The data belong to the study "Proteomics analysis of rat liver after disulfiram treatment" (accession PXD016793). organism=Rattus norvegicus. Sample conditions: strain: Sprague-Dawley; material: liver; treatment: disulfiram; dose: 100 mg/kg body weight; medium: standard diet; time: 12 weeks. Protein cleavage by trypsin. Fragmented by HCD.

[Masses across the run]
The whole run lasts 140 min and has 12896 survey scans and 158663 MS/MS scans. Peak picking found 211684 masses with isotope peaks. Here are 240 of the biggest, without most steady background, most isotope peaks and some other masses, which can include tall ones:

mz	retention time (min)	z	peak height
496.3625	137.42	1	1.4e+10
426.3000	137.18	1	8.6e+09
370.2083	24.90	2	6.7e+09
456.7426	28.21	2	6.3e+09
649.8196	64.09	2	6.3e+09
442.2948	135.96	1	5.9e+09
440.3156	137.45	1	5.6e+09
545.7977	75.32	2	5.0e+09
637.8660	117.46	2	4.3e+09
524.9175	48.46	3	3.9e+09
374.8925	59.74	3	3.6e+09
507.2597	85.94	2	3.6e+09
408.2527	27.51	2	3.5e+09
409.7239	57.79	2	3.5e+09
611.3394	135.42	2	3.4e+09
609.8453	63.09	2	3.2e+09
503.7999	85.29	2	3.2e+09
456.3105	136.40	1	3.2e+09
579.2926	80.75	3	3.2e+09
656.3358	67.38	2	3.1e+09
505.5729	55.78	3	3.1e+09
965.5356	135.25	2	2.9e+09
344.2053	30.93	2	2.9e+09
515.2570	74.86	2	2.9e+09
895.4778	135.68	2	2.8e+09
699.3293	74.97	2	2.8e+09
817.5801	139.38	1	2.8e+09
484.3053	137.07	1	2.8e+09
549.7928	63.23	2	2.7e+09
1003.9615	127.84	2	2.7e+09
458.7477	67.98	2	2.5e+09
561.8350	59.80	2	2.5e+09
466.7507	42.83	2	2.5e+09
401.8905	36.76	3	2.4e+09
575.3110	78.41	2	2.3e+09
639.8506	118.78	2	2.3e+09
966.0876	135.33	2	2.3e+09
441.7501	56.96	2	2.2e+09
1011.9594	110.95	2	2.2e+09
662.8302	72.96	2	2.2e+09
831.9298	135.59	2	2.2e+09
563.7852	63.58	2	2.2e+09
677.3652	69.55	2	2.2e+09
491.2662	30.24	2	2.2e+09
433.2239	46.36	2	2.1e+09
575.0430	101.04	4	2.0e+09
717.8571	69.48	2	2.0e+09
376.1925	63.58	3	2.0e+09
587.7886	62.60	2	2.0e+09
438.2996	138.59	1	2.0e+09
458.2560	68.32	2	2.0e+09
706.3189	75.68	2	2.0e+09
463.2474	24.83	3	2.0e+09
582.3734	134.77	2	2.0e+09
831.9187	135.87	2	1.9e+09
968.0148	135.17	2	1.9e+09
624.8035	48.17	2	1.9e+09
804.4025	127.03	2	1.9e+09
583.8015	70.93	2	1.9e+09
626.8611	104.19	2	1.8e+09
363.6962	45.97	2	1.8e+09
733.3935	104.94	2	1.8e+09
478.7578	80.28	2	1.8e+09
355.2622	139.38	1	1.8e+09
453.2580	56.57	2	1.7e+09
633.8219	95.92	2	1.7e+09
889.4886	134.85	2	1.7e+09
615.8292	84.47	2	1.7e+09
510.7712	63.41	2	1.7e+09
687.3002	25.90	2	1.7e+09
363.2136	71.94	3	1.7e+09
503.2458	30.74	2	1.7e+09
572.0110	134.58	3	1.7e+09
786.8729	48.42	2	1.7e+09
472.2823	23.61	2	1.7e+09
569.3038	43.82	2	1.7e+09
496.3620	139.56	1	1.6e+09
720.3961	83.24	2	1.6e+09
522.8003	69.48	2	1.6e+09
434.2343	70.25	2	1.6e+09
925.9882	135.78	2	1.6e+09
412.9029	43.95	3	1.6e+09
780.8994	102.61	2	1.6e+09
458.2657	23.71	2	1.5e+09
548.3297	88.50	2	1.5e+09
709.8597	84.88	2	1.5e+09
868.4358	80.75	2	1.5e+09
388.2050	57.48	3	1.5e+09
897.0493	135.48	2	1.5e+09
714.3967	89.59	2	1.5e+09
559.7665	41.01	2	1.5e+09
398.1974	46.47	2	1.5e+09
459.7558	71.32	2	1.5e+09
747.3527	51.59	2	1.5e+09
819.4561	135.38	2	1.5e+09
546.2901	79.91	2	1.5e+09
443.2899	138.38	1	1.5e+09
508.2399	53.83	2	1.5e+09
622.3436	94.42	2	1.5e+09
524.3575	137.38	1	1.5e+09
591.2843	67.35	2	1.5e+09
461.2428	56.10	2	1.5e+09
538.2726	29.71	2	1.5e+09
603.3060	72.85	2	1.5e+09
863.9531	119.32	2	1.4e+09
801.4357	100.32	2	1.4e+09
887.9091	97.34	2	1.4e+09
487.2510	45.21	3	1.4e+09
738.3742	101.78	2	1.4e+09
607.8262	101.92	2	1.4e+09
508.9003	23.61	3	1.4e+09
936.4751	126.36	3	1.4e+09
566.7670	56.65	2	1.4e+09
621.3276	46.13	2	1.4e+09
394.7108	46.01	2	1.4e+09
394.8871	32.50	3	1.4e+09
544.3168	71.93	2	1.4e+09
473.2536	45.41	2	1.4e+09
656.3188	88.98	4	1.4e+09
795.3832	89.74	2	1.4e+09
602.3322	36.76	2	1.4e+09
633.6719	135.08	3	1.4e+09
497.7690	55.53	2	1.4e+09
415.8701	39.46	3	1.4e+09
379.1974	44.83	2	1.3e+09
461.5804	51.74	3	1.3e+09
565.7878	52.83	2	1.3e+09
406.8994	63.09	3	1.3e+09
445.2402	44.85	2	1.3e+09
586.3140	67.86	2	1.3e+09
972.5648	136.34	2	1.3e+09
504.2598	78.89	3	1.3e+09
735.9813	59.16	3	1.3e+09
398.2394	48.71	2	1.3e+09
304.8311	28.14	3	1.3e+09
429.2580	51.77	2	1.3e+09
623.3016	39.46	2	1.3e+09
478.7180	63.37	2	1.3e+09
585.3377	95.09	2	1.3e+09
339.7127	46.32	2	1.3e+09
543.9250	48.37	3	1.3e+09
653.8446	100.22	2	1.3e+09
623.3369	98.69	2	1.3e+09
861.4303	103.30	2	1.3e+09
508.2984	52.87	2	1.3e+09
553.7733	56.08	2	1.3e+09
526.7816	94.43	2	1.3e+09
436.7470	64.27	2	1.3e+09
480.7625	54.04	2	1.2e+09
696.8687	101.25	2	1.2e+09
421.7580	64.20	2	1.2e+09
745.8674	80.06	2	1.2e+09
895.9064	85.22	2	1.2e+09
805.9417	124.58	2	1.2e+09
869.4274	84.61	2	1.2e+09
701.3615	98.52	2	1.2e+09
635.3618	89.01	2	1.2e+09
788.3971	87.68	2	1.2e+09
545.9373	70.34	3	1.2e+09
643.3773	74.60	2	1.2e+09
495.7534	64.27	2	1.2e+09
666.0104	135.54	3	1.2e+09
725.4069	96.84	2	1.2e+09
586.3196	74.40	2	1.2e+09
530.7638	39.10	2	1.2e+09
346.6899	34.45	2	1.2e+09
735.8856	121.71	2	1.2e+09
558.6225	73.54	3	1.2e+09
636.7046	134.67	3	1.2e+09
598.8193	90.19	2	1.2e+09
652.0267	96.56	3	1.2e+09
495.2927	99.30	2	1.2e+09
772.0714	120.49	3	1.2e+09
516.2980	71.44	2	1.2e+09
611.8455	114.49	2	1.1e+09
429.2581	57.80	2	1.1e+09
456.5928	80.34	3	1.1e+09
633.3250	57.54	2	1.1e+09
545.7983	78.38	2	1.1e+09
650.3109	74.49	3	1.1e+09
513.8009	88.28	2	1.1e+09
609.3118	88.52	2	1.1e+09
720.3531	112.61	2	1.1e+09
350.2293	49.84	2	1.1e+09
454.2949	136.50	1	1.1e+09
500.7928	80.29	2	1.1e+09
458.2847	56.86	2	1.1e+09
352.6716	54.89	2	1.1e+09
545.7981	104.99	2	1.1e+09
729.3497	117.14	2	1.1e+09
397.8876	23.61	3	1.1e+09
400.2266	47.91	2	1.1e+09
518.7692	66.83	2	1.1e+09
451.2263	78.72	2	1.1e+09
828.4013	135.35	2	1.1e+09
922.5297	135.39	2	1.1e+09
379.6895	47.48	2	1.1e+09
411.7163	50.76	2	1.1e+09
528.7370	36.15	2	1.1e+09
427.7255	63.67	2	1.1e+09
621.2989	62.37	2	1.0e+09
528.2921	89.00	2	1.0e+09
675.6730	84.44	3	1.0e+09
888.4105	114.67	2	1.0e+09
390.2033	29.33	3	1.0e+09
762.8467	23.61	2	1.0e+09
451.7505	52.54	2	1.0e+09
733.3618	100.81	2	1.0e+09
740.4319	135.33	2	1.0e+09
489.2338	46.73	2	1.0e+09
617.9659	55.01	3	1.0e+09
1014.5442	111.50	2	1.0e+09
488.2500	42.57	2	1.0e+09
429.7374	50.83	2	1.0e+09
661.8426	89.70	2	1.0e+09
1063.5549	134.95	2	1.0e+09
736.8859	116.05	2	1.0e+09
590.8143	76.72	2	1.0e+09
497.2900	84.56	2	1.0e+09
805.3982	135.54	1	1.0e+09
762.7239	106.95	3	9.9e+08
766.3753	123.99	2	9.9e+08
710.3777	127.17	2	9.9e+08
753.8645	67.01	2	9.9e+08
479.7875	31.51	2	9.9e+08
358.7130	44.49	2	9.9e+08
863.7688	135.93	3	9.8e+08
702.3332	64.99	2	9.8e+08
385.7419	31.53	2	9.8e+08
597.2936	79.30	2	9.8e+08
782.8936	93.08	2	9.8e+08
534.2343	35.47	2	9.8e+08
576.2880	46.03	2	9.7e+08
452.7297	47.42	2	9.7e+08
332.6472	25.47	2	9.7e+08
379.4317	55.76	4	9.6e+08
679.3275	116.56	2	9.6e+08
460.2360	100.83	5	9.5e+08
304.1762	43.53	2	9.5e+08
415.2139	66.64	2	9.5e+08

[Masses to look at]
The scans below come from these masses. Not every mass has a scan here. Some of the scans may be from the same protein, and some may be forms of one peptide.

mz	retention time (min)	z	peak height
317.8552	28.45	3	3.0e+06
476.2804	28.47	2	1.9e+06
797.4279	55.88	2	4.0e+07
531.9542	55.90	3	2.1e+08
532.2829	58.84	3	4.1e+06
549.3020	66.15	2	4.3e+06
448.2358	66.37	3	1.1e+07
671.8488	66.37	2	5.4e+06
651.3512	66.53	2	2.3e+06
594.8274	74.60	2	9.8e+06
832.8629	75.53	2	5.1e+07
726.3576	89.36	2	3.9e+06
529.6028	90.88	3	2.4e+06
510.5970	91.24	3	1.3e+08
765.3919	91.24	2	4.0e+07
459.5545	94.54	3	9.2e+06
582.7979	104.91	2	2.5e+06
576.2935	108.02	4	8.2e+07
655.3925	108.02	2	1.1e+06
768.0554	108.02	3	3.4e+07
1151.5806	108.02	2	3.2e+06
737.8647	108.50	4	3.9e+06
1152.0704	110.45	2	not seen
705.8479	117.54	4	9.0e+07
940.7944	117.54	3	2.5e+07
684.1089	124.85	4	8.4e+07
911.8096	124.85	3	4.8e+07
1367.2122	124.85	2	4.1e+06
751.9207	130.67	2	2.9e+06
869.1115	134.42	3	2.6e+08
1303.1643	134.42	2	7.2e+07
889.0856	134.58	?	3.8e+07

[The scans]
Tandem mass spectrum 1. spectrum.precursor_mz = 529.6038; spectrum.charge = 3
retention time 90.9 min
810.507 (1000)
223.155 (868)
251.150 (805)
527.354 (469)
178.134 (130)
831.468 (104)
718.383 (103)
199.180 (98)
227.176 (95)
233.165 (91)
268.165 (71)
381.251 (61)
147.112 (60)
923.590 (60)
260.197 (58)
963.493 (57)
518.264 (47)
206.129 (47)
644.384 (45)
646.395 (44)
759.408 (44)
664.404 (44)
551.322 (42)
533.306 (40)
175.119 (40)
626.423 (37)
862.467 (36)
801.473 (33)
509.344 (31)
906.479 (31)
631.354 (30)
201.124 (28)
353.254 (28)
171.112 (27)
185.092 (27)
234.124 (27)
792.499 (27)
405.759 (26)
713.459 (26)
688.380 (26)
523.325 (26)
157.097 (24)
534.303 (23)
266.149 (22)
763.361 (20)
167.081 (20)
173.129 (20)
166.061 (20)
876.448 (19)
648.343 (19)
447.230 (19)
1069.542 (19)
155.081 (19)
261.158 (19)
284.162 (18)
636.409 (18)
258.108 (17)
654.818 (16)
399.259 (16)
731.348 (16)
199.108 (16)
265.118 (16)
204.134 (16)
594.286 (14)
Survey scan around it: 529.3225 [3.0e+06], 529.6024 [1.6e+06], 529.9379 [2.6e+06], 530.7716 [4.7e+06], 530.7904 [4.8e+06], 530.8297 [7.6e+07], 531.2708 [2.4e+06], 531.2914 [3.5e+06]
Peak annotations:
233.165,a(2)
518.264,b(4)
644.384,y(5)
759.408,y(6)
175.119,y(1)
906.479,y(7)
1069.542,y(8)
261.158,b(2)
654.818,y(10)-18(2+)
Top hit: FLQEYFDGNLK[Carbamidomethyl]R (speculative)

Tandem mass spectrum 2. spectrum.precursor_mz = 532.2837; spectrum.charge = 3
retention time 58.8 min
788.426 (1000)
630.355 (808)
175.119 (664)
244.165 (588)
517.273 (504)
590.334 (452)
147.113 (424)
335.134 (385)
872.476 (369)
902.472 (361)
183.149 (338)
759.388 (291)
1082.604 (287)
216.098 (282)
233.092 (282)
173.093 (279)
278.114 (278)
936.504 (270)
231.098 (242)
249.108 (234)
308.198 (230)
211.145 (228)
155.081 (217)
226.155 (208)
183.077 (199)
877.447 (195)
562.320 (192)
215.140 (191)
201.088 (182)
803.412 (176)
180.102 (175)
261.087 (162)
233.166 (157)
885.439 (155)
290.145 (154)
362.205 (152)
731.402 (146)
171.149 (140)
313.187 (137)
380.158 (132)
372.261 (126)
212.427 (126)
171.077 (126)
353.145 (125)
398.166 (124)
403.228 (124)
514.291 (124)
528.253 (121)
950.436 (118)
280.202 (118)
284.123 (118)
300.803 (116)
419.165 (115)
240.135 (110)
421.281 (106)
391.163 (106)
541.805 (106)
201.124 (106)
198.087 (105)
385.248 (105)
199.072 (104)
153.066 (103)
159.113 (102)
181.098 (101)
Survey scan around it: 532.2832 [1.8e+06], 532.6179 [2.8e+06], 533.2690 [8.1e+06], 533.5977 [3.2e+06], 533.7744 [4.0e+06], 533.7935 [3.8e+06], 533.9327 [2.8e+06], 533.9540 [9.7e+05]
Peak annotations:
630.355,y(5)
244.165,y(2)
590.334,y(10)(2+)
147.113,y(1)
872.476,y(7)
759.388,y(6)
1082.604,y(9)
173.093,a(2)
308.198,int. PPI
226.155,y(2)-18
183.077,b(2)-18
201.088,b(2)
372.261,y(3)
398.166,b(4)-18
284.123,b(3)-18
421.281,int. PPII
541.805,y(9)(2+)
Top hit: EATNPPIIQ[Deamidated]EEKPK (firm)

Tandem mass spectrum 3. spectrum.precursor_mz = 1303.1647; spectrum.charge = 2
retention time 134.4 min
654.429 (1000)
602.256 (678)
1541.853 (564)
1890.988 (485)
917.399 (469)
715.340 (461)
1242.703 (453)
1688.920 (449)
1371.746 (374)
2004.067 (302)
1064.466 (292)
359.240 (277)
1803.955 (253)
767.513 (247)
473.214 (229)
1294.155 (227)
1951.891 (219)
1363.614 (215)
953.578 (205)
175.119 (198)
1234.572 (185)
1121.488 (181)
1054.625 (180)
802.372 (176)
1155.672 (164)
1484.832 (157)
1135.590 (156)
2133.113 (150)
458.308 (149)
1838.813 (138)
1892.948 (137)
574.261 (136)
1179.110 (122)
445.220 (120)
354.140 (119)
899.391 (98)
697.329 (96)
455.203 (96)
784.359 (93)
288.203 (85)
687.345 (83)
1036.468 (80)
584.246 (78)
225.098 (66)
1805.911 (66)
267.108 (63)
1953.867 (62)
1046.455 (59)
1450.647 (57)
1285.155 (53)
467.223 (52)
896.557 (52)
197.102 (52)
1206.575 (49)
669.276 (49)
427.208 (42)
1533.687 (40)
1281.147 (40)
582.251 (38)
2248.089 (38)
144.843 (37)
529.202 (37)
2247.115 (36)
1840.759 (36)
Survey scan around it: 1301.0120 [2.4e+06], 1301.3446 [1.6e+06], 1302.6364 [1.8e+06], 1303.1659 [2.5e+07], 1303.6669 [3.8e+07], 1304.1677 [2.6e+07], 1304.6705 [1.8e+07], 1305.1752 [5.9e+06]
Peak annotations:
654.429,y(6)
602.256,b(5)
1541.853,y(15)
1890.988,y(18)
917.399,b(8)
715.340,b(6)
1242.703,y(12)
1688.920,y(16)
1371.746,y(13)
2004.067,y(19)
1064.466,b(9)
359.240,y(3)
1803.955,y(17)
767.513,y(7)
473.214,b(4)
1294.155,precursor-18(2+)
1951.891,b(18)
1363.614,b(12)
953.578,y(9)
175.119,y(1)
1234.572,b(11)
1121.488,b(10)
1054.625,y(10)
802.372,b(7)
1155.672,y(11)
1484.832,y(14)
1135.590,y(21)(2+)
2133.113,y(20)
458.308,y(4)
1838.813,b(17)
574.261,a(5)
1179.110,y(22)(2+)
445.220,a(4)
354.140,int. SHE
899.391,b(8)-18
697.329,b(6)-18
455.203,b(4)-18
784.359,b(7)-18
288.203,y(2)
687.345,a(6)
1036.468,a(9)
584.246,b(5)-18
225.098,int. SH
267.108,int. HE
1046.455,b(9)-18
1450.647,b(13)
467.223,int. SHEL
896.557,y(8)
197.102,int. SH-28
1206.575,a(11)
1533.687,b(14)-18
Top hit: TFSHELSDFGLESTTGEIPVVAIR (firm)

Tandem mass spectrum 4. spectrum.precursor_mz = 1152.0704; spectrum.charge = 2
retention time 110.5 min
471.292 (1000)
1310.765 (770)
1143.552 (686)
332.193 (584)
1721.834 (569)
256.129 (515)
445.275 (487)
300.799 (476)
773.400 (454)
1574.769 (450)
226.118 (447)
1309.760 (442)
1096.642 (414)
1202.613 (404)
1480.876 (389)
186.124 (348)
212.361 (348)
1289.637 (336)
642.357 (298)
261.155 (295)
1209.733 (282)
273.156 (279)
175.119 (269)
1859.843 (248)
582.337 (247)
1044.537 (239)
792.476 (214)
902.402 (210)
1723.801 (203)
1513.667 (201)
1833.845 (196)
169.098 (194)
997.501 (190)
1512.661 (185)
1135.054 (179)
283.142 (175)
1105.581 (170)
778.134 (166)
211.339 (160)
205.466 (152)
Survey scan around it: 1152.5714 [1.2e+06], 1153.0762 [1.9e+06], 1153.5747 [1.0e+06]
Peak annotations:
1310.765,y(11)
1143.552,precursor-17(2+)
332.193,y(3)
1721.834,b(15)
445.275,y(4)
1096.642,y(9)
1480.876,y(13)
261.155,y(2)
1209.733,y(10)
582.337,y(5)
792.476,y(7)
997.501,y(18)-17(2+)
Top hit: EYDDNGEGITIFR[Deamidated]PLHLANK (tentative)

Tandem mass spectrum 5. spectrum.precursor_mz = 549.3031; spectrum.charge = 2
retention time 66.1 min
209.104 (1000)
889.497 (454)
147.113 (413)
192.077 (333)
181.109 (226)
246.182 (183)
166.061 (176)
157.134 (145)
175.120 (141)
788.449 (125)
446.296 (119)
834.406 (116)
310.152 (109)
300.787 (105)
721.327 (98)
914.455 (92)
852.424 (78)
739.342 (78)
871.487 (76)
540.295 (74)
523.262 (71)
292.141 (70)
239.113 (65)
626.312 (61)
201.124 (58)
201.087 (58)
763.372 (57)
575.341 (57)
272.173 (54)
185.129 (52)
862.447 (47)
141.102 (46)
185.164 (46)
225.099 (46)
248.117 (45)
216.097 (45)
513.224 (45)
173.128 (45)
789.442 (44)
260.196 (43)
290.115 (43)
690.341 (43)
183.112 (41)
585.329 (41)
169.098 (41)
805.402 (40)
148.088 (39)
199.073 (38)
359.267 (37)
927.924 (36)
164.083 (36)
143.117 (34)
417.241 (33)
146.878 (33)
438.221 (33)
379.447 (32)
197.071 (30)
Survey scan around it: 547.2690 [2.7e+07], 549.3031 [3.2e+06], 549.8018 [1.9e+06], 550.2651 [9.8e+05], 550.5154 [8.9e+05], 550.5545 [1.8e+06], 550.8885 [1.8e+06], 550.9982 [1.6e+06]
Peak annotations:
209.104,b(2)
889.497,y(8)
147.113,y(1)
181.109,a(2)
246.182,y(2)
788.449,y(7)
446.296,y(4)
834.406,b(8)-18
310.152,b(3)
721.327,b(7)-18
852.424,b(8)
739.342,b(7)
871.487,y(8)-18
540.295,precursor-18(2+)
523.262,b(5)
292.141,b(3)-18
239.113,int. HT
201.124,int. SL
575.341,y(5)
216.097,int. TN
173.128,int. SL-28
183.112,int. SL-18
359.267,y(3)
Top hit: AHTNVESLVK (firm)

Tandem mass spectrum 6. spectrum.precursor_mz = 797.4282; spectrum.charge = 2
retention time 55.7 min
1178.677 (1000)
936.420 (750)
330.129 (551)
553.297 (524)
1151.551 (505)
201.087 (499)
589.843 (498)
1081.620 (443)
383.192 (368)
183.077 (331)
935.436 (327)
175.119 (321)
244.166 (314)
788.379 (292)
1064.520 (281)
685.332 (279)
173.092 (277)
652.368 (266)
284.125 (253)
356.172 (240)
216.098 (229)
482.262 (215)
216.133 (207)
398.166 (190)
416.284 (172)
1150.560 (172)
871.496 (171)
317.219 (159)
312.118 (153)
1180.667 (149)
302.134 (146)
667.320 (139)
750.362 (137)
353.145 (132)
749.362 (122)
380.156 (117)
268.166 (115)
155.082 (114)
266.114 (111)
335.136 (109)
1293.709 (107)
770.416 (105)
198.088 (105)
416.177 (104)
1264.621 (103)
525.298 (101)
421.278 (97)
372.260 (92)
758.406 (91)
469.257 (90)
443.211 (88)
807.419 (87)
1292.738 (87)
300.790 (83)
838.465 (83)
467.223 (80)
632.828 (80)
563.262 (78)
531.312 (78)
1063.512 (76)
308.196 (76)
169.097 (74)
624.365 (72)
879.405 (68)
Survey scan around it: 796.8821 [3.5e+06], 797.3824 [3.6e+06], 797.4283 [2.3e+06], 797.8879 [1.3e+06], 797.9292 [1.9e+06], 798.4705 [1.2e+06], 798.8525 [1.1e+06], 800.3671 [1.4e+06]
Against scan 2, this peptide measures about 0.99 Da lighter. The peaks in common include scan 2's b(2), y(2) and y(3). Moved by the same mass, divided by the ion's charge: scan 2's y(6) to 758.406, y(7) to 871.496, y(9) to 1081.620, y(10)(2+) to 589.843.
Peak annotations:
1178.677,y(10)
201.087,b(2)
589.843,y(10)(2+)
1081.620,y(9)
183.077,b(2)-18
244.166,y(2)
173.092,a(2)
284.125,b(3)-18
398.166,b(4)-18
871.496,y(7)
302.134,b(3)
416.177,b(4)
421.278,int. PPII
372.260,y(3)
758.406,y(6)
1292.738,y(11)
308.196,int. PPI
Top hit: EATNPPIIQEEKPK (firm)

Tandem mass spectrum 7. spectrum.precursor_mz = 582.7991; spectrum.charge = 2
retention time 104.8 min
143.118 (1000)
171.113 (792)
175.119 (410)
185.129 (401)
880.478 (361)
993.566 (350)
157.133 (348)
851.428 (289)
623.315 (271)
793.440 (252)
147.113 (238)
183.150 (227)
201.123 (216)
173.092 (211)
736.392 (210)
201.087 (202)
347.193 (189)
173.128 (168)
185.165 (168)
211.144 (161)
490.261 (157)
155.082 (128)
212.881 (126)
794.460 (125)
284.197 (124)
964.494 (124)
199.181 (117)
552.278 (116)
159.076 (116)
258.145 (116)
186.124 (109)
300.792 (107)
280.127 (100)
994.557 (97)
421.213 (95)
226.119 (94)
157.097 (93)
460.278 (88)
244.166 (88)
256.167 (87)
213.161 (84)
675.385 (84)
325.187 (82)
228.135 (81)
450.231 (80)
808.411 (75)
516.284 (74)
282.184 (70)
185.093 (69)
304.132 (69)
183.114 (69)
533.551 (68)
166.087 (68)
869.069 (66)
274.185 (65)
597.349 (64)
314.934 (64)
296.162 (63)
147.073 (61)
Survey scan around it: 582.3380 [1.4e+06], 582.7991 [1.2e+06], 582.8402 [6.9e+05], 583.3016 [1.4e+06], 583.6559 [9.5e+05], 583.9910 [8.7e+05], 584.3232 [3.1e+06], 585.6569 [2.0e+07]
Peak annotations:
175.119,y(1)
851.428,y(7)
623.315,y(5)
173.092,a(2)
736.392,y(6)
201.087,b(2)
552.278,y(4)
296.162,b(3)-18
Top hit: EALDLAEFTR (firm)

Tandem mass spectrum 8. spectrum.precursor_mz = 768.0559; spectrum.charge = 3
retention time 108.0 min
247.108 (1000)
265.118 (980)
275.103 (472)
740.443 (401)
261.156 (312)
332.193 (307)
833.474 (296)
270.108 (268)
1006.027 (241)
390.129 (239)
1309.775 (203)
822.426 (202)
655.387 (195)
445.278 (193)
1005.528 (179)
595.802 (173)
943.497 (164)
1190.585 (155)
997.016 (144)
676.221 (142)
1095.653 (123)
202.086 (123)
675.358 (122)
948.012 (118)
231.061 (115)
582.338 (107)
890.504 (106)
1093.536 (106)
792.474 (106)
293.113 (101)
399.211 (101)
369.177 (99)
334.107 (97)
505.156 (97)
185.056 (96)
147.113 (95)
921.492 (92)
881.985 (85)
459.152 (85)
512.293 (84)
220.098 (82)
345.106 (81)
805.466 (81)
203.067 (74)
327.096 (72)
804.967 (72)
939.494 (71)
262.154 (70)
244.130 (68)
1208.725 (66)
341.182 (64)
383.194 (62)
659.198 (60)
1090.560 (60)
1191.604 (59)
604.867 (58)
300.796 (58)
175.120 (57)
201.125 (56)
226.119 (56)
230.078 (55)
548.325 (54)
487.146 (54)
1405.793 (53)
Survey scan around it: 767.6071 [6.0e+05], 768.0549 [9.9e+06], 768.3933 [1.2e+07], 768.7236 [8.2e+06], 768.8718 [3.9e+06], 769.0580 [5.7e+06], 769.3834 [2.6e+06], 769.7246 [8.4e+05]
Peak annotations:
265.118,a(2)
275.103,b(2)-18
740.443,y(13)(2+)
261.156,y(2)
332.193,y(3)
833.474,y(15)(2+)
1006.027,y(18)(2+) M+1
390.129,b(3)-18
1309.775,y(11)
655.387,y(11)(2+)
445.278,y(4)
1005.528,y(18)(2+)
997.016,y(18)-17(2+)
676.221,b(6)-18
1095.653,y(9)
948.012,y(17)(2+)
231.061,int. DD
582.338,y(5)
890.504,y(16)(2+)
792.474,y(7)
293.113,b(2)
505.156,b(4)-18
147.113,y(1)
881.985,y(16)-17(2+)
345.106,int. DDN
805.466,y(14)(2+) M+1
203.067,int. DD-28
804.967,y(14)(2+)
939.494,y(17)-17(2+)
244.130,y(2)-17
1208.725,y(10)
604.867,y(10)(2+)
230.078,int. DN
548.325,y(9)(2+)
Top hit: EYDDNGEGITIFRPLHLANK (firm)

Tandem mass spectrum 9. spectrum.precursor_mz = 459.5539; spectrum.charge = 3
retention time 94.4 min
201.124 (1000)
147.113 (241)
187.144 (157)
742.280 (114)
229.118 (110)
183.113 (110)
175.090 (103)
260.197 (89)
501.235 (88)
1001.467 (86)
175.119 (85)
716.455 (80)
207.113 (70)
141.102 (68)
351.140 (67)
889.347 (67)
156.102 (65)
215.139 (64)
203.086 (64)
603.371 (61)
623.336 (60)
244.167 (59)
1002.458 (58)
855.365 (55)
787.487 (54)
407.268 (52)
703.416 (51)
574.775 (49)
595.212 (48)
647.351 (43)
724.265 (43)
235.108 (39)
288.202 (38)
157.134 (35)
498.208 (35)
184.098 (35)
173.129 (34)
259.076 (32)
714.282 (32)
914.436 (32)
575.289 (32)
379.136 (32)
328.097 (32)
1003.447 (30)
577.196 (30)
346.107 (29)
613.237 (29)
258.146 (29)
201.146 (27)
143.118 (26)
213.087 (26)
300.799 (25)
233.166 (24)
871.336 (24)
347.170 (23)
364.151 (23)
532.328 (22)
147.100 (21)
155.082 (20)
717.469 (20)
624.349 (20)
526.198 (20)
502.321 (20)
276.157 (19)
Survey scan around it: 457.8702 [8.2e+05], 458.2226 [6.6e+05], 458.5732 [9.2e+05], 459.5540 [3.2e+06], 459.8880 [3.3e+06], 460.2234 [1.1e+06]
Peak annotations:
201.124,a(2)
147.113,y(1)
229.118,b(2)
260.197,y(2)
501.235,y(9)(2+)
1001.467,y(9)
207.113,int. FS-28
623.336,y(5)
407.268,y(3)
574.775,y(10)(2+)
235.108,int. FS
914.436,y(8)
379.136,int. SD[Dehydrated]GH
364.151,int. SEF
Top hit: DLFSD[Dehydrated]GHSEFLK (fair); or DLFS[Dehydrated]DGHSEFLK (speculative)
The doubt is over which residue is modified.

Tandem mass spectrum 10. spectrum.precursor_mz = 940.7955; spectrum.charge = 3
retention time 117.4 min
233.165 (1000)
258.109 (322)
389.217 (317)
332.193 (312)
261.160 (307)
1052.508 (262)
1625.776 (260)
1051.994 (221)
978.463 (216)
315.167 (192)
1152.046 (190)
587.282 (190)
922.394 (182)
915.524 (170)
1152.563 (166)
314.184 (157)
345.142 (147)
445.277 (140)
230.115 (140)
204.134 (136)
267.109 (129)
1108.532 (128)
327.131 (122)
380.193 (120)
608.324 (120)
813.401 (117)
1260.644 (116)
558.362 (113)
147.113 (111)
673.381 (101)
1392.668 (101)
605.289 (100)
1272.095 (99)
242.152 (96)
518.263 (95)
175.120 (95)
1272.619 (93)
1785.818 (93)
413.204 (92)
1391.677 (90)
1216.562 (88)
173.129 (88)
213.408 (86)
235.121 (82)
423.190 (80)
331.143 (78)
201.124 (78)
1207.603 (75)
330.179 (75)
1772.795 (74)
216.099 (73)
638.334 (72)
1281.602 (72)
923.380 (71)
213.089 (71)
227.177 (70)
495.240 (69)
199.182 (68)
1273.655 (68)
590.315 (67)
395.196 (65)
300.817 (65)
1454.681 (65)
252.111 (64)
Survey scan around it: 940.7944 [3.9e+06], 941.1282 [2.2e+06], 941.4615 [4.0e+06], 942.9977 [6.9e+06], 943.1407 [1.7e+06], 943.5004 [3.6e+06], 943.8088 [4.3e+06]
Peak annotations:
233.165,a(2)
258.109,int. QE
389.217,b(3)
332.193,y(3)
261.160,b(2)
1625.776,y(14)
1051.994,y(18)(2+)
978.463,y(17)(2+)
315.167,y(3)-17
1152.046,y(20)(2+)
587.282,b(5)-18
915.524,y(8)
314.184,y(3)-18
345.142,int. QES
445.277,y(4)
230.115,int. QE-28
204.134,y(2)
1108.532,y(19)(2+)
327.131,int. QES-18
813.401,y(14)(2+)
1260.644,y(11)
558.362,y(5)
147.113,y(1)
673.381,y(6)
605.289,b(5)
1272.095,y(22)-17(2+)
518.263,b(4)
1785.818,y(15)
1391.677,y(12)
1216.562,y(21)(2+)
173.129,int. SI-28
331.143,int. GLC[Carbamidomethyl]
201.124,int. SI
1772.795,b(15)-18
227.177,int. LI
199.182,int. LI-28
Top hit: FIQESIFGLC[Carbamidomethyl]PHMTEDNKDLIQGK (firm)

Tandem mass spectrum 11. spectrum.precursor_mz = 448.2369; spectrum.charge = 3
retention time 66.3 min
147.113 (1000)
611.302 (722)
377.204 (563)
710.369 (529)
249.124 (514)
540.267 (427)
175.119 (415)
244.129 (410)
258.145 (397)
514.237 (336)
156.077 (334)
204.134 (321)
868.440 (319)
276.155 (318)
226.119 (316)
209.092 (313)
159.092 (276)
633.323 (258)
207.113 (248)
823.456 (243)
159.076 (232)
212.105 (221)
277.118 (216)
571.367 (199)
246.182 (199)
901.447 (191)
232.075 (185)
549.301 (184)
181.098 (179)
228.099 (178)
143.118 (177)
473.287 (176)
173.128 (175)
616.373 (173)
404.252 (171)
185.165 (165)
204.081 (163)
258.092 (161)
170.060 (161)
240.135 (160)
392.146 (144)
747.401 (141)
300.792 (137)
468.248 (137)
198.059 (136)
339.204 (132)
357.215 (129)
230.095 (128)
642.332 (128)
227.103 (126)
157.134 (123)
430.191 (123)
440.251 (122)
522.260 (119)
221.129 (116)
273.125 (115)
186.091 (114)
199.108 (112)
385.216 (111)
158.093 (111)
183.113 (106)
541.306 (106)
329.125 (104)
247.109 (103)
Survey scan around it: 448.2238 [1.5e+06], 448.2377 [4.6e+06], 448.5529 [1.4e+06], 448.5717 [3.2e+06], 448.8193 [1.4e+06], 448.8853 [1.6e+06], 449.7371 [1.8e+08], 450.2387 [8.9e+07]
Peak annotations:
147.113,y(1)
611.302,y(5)
377.204,y(3)
710.369,y(6)
249.124,a(2)
540.267,y(4)
258.145,y(2)-18
276.155,y(2)
633.323,b(5)
823.456,y(7)
277.118,b(2)
392.146,b(3)
357.215,int. DKI
522.260,y(4)-18
Top hit: FEDKIVAYTEK (firm)

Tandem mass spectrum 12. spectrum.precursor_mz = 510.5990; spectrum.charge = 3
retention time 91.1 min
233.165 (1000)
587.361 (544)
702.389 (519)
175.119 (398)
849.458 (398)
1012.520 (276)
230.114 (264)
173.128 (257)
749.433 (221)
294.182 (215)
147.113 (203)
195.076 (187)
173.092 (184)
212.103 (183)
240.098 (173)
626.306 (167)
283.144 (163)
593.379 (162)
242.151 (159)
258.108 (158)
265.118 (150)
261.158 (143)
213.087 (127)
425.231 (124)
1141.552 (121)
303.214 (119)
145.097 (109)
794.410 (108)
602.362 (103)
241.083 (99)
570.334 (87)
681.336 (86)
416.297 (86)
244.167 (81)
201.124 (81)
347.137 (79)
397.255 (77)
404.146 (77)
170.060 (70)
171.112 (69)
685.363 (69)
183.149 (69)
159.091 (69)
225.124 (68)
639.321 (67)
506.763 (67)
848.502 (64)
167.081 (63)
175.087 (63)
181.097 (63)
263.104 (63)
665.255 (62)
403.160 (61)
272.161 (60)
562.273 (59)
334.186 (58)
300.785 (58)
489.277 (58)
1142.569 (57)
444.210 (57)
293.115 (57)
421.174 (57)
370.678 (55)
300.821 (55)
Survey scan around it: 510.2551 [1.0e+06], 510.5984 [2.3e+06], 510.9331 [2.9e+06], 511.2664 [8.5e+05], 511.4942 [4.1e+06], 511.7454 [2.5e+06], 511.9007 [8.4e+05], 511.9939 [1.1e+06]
Peak annotations:
233.165,a(2)
587.361,y(5)
702.389,y(6)
175.119,y(1)
849.458,y(7)
1012.520,y(8)
230.114,int. QE-28
294.182,y(5)(2+)
240.098,int. QE-18
626.306,y(10)-18(2+)
242.151,int. LQ
258.108,int. QE
265.118,int. EY-28
261.158,b(2)
425.231,y(7)(2+)
1141.552,y(9)
303.214,y(2)
570.334,y(5)-17
416.297,y(3)
685.363,y(6)-17
506.763,y(8)(2+)
263.104,int. FD
403.160,int. QEY-18
562.273,y(9)-18(2+)
293.115,int. EY
421.174,int. QEY
Top hit: FLQEYFDGNLKR (firm)

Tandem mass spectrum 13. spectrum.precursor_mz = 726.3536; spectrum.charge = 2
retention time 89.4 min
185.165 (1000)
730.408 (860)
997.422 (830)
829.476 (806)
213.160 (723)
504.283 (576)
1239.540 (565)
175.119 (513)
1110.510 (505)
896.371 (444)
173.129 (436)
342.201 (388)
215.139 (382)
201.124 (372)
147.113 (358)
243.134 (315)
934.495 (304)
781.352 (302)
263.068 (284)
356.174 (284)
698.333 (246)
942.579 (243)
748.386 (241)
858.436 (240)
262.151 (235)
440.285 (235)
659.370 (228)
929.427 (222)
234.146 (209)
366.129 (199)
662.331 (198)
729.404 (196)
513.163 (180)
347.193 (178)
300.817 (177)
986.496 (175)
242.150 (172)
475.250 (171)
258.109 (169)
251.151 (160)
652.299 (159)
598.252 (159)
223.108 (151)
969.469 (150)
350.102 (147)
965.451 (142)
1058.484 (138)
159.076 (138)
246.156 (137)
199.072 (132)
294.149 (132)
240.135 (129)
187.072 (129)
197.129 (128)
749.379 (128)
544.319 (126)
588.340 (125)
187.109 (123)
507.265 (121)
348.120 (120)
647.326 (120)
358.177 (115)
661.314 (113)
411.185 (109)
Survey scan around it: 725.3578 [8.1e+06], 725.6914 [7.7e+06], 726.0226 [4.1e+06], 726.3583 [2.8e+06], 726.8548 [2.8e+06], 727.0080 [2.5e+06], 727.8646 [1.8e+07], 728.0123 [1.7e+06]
Peak annotations:
185.165,a(2)
997.422,y(8)
213.160,b(2)
1239.540,y(10)
175.119,y(1)
1110.510,y(9)
896.371,y(7)
342.201,b(3)
781.352,y(6)
262.151,y(2)
652.299,y(5)
Top hit: VLELTDENFESR (firm)

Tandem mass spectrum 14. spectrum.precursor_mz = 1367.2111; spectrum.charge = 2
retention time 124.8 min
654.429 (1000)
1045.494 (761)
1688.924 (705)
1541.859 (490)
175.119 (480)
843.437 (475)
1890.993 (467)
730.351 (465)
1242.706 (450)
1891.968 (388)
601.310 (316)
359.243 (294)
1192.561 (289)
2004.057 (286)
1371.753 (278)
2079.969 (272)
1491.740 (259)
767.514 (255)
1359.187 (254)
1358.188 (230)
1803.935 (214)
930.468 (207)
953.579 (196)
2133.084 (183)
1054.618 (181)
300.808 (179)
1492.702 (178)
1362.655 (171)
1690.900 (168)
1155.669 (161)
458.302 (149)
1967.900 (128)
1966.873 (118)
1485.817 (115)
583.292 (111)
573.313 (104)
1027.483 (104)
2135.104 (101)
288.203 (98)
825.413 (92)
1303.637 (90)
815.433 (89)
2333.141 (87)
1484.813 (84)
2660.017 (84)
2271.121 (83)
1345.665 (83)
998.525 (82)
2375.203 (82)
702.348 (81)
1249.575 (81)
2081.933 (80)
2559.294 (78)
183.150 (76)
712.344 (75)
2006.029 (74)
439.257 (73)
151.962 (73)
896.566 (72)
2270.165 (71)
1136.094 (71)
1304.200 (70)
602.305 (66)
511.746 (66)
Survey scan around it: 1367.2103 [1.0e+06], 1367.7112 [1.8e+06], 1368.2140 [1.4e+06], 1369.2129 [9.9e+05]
Against scan 3, this peptide measures about 128.09 Da heavier. Recurring here: scan 3's y(13), y(14), y(15), y(16), y(17), y(18), y(19) and y(20). Moved by the same mass: scan 3's b(4) to 601.310 (b(5) here), b(5) to 730.351 (b(6) here), b(6) to 843.437 (b(7) here), b(7) to 930.468 (b(8) here), b(8) to 1045.494 (b(9) here).
Peak annotations:
654.429,y(6)
1045.494,b(9)
1688.924,y(16)
1541.859,y(15)
175.119,y(1)
843.437,b(7)
1890.993,y(18)
730.351,b(6)
1242.706,y(12)
601.310,b(5)
359.243,y(3)
1192.561,b(10)
2004.057,y(19)
1371.753,y(13)
2079.969,b(19)
1491.740,b(13)
767.514,y(7)
1358.188,precursor-18(2+)
1803.935,y(17)
930.468,b(8)
953.579,y(9)
2133.084,y(20)
1054.618,y(10)
1362.655,b(12)
1155.669,y(11)
458.302,y(4)
1966.873,b(18)
1485.817,y(14) M+1
583.292,b(5)-18
573.313,a(5)
1027.483,b(9)-18
288.203,y(2)
825.413,b(7)-18
1484.813,y(14)
1345.665,b(12)-17
2375.203,b(22)
1249.575,b(11)
2559.294,b(24)
712.344,b(6)-18
439.257,int. EIPV
896.566,y(8)
2270.165,y(21)
Top hit: KTFSHELSDFGLESTTGEIPVVAIR (firm)

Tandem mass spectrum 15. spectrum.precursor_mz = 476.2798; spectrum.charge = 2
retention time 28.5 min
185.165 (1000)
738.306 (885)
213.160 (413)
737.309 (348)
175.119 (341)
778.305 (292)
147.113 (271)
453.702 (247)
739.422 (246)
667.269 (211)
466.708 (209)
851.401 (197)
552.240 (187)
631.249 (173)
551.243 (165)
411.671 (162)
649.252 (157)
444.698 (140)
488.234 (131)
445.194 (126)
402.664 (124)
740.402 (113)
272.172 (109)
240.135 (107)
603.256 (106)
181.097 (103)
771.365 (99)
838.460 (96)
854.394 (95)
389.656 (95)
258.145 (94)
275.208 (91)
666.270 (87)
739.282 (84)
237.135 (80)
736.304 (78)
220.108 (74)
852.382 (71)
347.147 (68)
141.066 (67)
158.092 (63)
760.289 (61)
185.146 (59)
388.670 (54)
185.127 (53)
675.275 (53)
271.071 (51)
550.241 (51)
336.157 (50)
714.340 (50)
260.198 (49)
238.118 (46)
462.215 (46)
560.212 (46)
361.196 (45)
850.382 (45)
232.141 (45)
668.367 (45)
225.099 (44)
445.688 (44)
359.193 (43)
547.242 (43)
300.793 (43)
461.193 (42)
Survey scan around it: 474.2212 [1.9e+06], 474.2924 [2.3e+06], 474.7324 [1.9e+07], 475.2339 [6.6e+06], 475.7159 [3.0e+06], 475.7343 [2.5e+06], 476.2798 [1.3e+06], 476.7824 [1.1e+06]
Peak annotations:
185.165,a(2)
213.160,b(2)
147.113,y(1)
838.460,y(7)
275.208,y(2)
336.157,int. AYT
361.196,y(6)-18(2+)
668.367,y(5)
359.193,int. TEK
Top hit: IVAYTEKK (good)

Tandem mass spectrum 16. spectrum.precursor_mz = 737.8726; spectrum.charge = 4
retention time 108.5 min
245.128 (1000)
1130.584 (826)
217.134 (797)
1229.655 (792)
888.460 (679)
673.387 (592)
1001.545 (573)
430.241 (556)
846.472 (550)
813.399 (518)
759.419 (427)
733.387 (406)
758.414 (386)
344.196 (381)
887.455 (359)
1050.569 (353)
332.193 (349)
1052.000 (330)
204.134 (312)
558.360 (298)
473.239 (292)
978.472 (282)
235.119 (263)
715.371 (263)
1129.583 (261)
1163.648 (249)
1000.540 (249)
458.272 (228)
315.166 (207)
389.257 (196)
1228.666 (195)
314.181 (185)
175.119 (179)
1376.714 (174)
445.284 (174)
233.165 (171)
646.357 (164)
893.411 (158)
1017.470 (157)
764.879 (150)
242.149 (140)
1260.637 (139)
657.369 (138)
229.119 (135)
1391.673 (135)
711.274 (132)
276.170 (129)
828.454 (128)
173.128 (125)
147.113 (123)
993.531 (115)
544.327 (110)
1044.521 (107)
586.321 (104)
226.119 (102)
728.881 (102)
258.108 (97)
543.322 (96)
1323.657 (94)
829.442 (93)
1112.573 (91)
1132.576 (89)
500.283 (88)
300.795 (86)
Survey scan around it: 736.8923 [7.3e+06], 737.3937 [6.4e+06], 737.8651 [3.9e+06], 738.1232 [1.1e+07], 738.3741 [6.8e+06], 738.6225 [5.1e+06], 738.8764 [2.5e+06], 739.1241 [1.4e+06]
Relative to scan 10, this peptide measures about 128.10 Da heavier. Recurring here: scan 10's y(4), y(5), y(6), y(11), y(12), y(14)(2+), y(17)(2+) and y(18)(2+). Moved by the same mass: that scan's b(2) to 389.257 (b(3) here), b(4) to 646.357 (b(5) here), b(5) to 733.387 (b(6) here).
Peak annotations:
673.387,y(6)
846.472,b(7)
813.399,y(14)(2+)
733.387,b(6)
344.196,y(9)(3+)
1050.569,b(9)
332.193,y(3)
1052.000,y(18)(2+)
204.134,y(2)
558.360,y(5)
978.472,y(17)(2+)
235.119,int. PH
715.371,b(6)-18
1163.648,b(10)
458.272,y(8)(2+)
315.166,y(3)-17
389.257,b(3)
314.181,y(3)-18
445.284,y(4)
646.357,b(5)
893.411,y(15)(2+)
1017.470,b(17)(2+)
764.879,y(13)(2+)
242.149,int. IQ
1260.637,y(11)
229.119,int. DL
1391.673,y(12)
711.274,int. PHMTED
276.170,b(2)
828.454,b(7)-18
147.113,y(1)
993.531,b(8)
258.108,int. QE
1323.657,b(11)
829.442,b(7)-17
500.283,b(4)-17
Top hit: KFIQESIFGLC[Carbamidomethyl]PHMTEDNKDLIQGK (firm)
Likely co-fragmented peptide: PFVELETNLPASR/2 at m/z 736.89, with y(1) 175.119, b(2) 245.128, y(4) 430.241, b(4) 473.239, y(5) 543.322, b(5) 586.321, y(6) 657.369, y(7) 758.414, y(8) 887.455, y(9) 1000.540, y(10) 1129.583

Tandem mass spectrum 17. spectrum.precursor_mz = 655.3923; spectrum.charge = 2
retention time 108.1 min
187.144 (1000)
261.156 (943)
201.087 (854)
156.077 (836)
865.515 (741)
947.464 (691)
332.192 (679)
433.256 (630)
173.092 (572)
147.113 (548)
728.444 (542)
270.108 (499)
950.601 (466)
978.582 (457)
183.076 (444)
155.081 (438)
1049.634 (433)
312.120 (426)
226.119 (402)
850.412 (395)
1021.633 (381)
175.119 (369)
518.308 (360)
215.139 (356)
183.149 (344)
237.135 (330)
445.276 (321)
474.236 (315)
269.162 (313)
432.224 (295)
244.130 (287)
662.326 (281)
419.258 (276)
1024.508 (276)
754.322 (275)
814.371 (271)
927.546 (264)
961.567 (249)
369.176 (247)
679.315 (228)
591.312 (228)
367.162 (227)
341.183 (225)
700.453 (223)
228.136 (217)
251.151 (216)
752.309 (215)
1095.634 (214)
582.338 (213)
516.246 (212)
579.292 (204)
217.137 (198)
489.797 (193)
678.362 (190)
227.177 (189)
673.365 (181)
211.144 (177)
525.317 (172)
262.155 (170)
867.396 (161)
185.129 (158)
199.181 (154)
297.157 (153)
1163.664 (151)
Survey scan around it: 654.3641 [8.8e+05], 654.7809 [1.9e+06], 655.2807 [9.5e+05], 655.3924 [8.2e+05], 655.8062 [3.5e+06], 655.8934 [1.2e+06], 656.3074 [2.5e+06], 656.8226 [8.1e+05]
Compared with scan 8, this peptide measures about 992.38 Da lighter. The two peak together, so the shorter may have broken off the longer in the ion source. The peaks in common include that scan's y(1), y(2), y(3), y(4), y(5) and y(9).
Peak annotations:
187.144,a(2)
261.156,y(2)
332.192,y(3)
433.256,b(7)(2+)
147.113,y(1)
728.444,b(6)
978.582,b(8)
1049.634,b(9)
1021.633,a(9)
518.308,b(4)
215.139,b(2)
445.276,y(4)
244.130,y(2)-17
961.567,b(8)-17
700.453,a(6)
1095.634,y(9)
582.338,y(5)
489.797,b(8)(2+)
525.317,b(9)(2+)
1163.664,b(10)
Top hit: TIFRPLHLANK (firm)

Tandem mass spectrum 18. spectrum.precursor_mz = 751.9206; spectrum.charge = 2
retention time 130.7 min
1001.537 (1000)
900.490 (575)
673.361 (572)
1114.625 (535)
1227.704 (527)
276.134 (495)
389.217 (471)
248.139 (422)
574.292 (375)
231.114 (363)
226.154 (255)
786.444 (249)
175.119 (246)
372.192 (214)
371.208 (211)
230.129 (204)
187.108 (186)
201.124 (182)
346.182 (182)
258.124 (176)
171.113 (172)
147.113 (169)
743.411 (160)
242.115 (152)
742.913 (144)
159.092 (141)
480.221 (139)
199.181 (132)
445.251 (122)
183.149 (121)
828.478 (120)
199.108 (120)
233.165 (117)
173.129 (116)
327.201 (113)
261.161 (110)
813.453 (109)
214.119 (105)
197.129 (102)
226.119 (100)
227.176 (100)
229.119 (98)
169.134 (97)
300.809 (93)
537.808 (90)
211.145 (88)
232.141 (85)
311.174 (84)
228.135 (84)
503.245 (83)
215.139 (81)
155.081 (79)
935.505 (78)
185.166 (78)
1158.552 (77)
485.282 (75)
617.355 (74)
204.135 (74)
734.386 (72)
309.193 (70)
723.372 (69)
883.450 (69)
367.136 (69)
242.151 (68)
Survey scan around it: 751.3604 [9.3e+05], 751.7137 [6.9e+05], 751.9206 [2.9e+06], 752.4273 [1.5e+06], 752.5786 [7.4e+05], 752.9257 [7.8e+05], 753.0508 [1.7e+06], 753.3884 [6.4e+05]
Peak annotations:
1001.537,y(9)
900.490,y(8)
673.361,y(6)
1114.625,y(10)
1227.704,y(11)
276.134,b(2)
389.217,b(3)
248.139,a(2)
574.292,y(5)
786.444,y(7)
175.119,y(1)
372.192,b(3)-17
371.208,b(3)-18
201.124,int. VE-28
346.182,y(3)
258.124,b(2)-18
743.411,precursor-17(2+)
742.913,precursor-18(2+)
199.181,int. LL-28
445.251,y(4)
233.165,int. FL-28
327.201,int. NLV
261.161,int. FL
813.453,b(7)-17
214.119,int. VN
197.129,int. LT-18
227.176,int. LL
229.119,int. VE
232.141,y(2)
228.135,int. NL
215.139,int. LT
485.282,b(4)-17
883.450,y(8)-17
Top hit: QFLLTNLVEVNGR (firm)

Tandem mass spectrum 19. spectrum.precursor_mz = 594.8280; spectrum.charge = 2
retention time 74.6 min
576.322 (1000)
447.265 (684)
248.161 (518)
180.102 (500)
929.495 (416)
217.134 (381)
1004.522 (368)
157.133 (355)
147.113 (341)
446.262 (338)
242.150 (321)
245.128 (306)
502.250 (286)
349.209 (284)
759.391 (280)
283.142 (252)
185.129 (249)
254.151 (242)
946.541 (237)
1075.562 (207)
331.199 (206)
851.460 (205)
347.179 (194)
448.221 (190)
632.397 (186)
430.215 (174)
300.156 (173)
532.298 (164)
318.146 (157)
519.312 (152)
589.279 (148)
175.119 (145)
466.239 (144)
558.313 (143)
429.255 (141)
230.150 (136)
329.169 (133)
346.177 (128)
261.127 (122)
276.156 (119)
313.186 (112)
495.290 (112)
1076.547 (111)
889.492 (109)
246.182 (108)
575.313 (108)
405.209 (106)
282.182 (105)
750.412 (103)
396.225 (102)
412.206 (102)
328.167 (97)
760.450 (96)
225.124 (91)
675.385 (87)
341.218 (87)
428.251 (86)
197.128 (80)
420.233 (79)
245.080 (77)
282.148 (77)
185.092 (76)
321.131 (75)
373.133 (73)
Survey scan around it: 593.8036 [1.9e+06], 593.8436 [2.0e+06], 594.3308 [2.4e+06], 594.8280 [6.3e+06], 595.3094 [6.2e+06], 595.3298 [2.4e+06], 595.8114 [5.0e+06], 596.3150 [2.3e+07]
Peak annotations:
1004.522,y(9)
157.133,a(2)
147.113,y(1)
185.129,b(2)
1075.562,y(10)
632.397,y(6)
300.156,b(3)
519.312,y(5)
889.492,y(8)
246.182,y(2)
760.450,y(7)
282.148,b(3)-18
Top hit: LADEQLSSVVK (firm)
Likely co-fragmented peptide: IM[Oxidation]GLGLSPEEK/2 at m/z 595.31, with b(2) 261.127, y(2) 276.156, b(3) 318.146, y(4) 502.250, y(5) 589.279, y(7) 759.391, y(9) 929.495

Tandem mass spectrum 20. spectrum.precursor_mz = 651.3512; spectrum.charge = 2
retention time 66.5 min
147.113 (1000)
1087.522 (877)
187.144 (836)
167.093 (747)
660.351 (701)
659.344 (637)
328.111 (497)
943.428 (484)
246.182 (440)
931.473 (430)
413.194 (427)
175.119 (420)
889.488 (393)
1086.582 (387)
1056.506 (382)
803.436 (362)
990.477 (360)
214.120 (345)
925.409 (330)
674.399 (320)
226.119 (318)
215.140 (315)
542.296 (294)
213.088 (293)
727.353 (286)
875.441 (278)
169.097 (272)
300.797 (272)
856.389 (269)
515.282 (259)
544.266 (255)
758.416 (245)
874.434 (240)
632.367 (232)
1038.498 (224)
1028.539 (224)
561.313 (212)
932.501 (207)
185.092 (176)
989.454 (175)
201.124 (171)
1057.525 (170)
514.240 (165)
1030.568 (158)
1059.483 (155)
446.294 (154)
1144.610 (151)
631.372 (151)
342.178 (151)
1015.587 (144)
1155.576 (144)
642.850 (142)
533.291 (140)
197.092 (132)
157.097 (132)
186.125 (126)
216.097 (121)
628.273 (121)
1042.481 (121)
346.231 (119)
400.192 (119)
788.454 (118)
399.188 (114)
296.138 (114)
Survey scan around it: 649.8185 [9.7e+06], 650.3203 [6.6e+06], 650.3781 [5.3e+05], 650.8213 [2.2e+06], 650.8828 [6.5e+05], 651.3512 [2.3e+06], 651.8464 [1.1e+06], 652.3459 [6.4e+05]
Peak annotations:
147.113,y(1)
943.428,b(8)
246.182,y(2)
413.194,b(3)
889.488,y(8)
1056.506,b(9)
925.409,b(8)-18
674.399,y(6)
542.296,y(9)(2+)
727.353,b(6)
856.389,b(7)
1038.498,b(9)-18
514.240,b(4)
446.294,y(4)
1155.576,b(10)
533.291,y(9)-18(2+)
628.273,b(5)
788.454,y(7)
Top hit: FAH[Carbamidomethyl]TNVESLVK (tentative)

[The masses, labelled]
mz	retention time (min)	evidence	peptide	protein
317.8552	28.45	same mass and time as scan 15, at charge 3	IVAYTEKK	Pdia3
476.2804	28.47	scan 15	IVAYTEKK	Pdia3
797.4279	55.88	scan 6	EATNPPIIQEEKPK	Pdia3
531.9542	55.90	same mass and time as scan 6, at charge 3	EATNPPIIQEEKPK	Pdia3
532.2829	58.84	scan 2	EATNPPIIQ[Deamidated]EEKPK	Pdia3
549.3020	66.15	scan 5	AHTNVESLVK	Pdia3
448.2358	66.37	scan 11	FEDKIVAYTEK	Pdia3
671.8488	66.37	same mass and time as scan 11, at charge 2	FEDKIVAYTEK	Pdia3
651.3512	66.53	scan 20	FAH[Carbamidomethyl]TNVESLVK (only a guess)	Pdia3, if the peptide is right
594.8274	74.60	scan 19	LADEQLSSVVK	Abhd11
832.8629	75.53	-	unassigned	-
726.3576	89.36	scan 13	VLELTDENFESR	Pdia3 (or a close relative)
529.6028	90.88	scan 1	FLQEYFDGNLK[Carbamidomethyl]R (only a guess)	Pdia3, if the peptide is right
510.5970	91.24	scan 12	FLQEYFDGNLKR	Pdia3
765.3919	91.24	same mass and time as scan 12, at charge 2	FLQEYFDGNLKR	Pdia3
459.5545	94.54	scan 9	DLFSD[Dehydrated]GHSEFLK (site uncertain)	Pdia3
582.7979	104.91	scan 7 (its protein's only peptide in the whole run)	EALDLAEFTR	Fundc2 (rests on one peptide)
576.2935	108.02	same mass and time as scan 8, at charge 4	EYDDNGEGITIFRPLHLANK	Pdia3
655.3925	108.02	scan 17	TIFRPLHLANK	Pdia3
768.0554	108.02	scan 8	EYDDNGEGITIFRPLHLANK	Pdia3
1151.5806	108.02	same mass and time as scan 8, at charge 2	EYDDNGEGITIFRPLHLANK	Pdia3
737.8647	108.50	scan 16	KFIQESIFGLC[Carbamidomethyl]PHMTEDNKDLIQGK	Pdia3
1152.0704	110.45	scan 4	EYDDNGEGITIFR[Deamidated]PLHLANK (only a guess)	Pdia3, if the peptide is right
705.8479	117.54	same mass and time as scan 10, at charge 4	FIQESIFGLC[Carbamidomethyl]PHMTEDNKDLIQGK	Pdia3
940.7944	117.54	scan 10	FIQESIFGLC[Carbamidomethyl]PHMTEDNKDLIQGK	Pdia3
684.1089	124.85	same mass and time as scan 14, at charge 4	KTFSHELSDFGLESTTGEIPVVAIR	Pdia3
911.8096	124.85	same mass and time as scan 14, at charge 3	KTFSHELSDFGLESTTGEIPVVAIR	Pdia3
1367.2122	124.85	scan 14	KTFSHELSDFGLESTTGEIPVVAIR	Pdia3
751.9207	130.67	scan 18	QFLLTNLVEVNGR	Abhd11
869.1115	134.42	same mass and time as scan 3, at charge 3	TFSHELSDFGLESTTGEIPVVAIR	Pdia3
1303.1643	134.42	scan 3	TFSHELSDFGLESTTGEIPVVAIR	Pdia3
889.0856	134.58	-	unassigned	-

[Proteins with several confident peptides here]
- Scans 2, 3, 5, 6, 8, 9, 10, 11, 12, 13, 14, 15, 16 and 17: 13 peptides of Protein disulfide-isomerase A3 (Pdia3, P11598). These scans cover residues 27-38, 162-173, 185-226, 234-258, 305-329, 352-363 and 483-496 of its 505 residues. 1 of the peptides could also come from a close relative. Scans 1, 4 and 20 may belong here too.
- Scans 18 and 19: 2 peptides of sn-1-specific diacylglycerol lipase ABHD11 (Abhd11, A0A8I6AS56). These scans cover residues 228-238 and 244-256 of its 342 residues.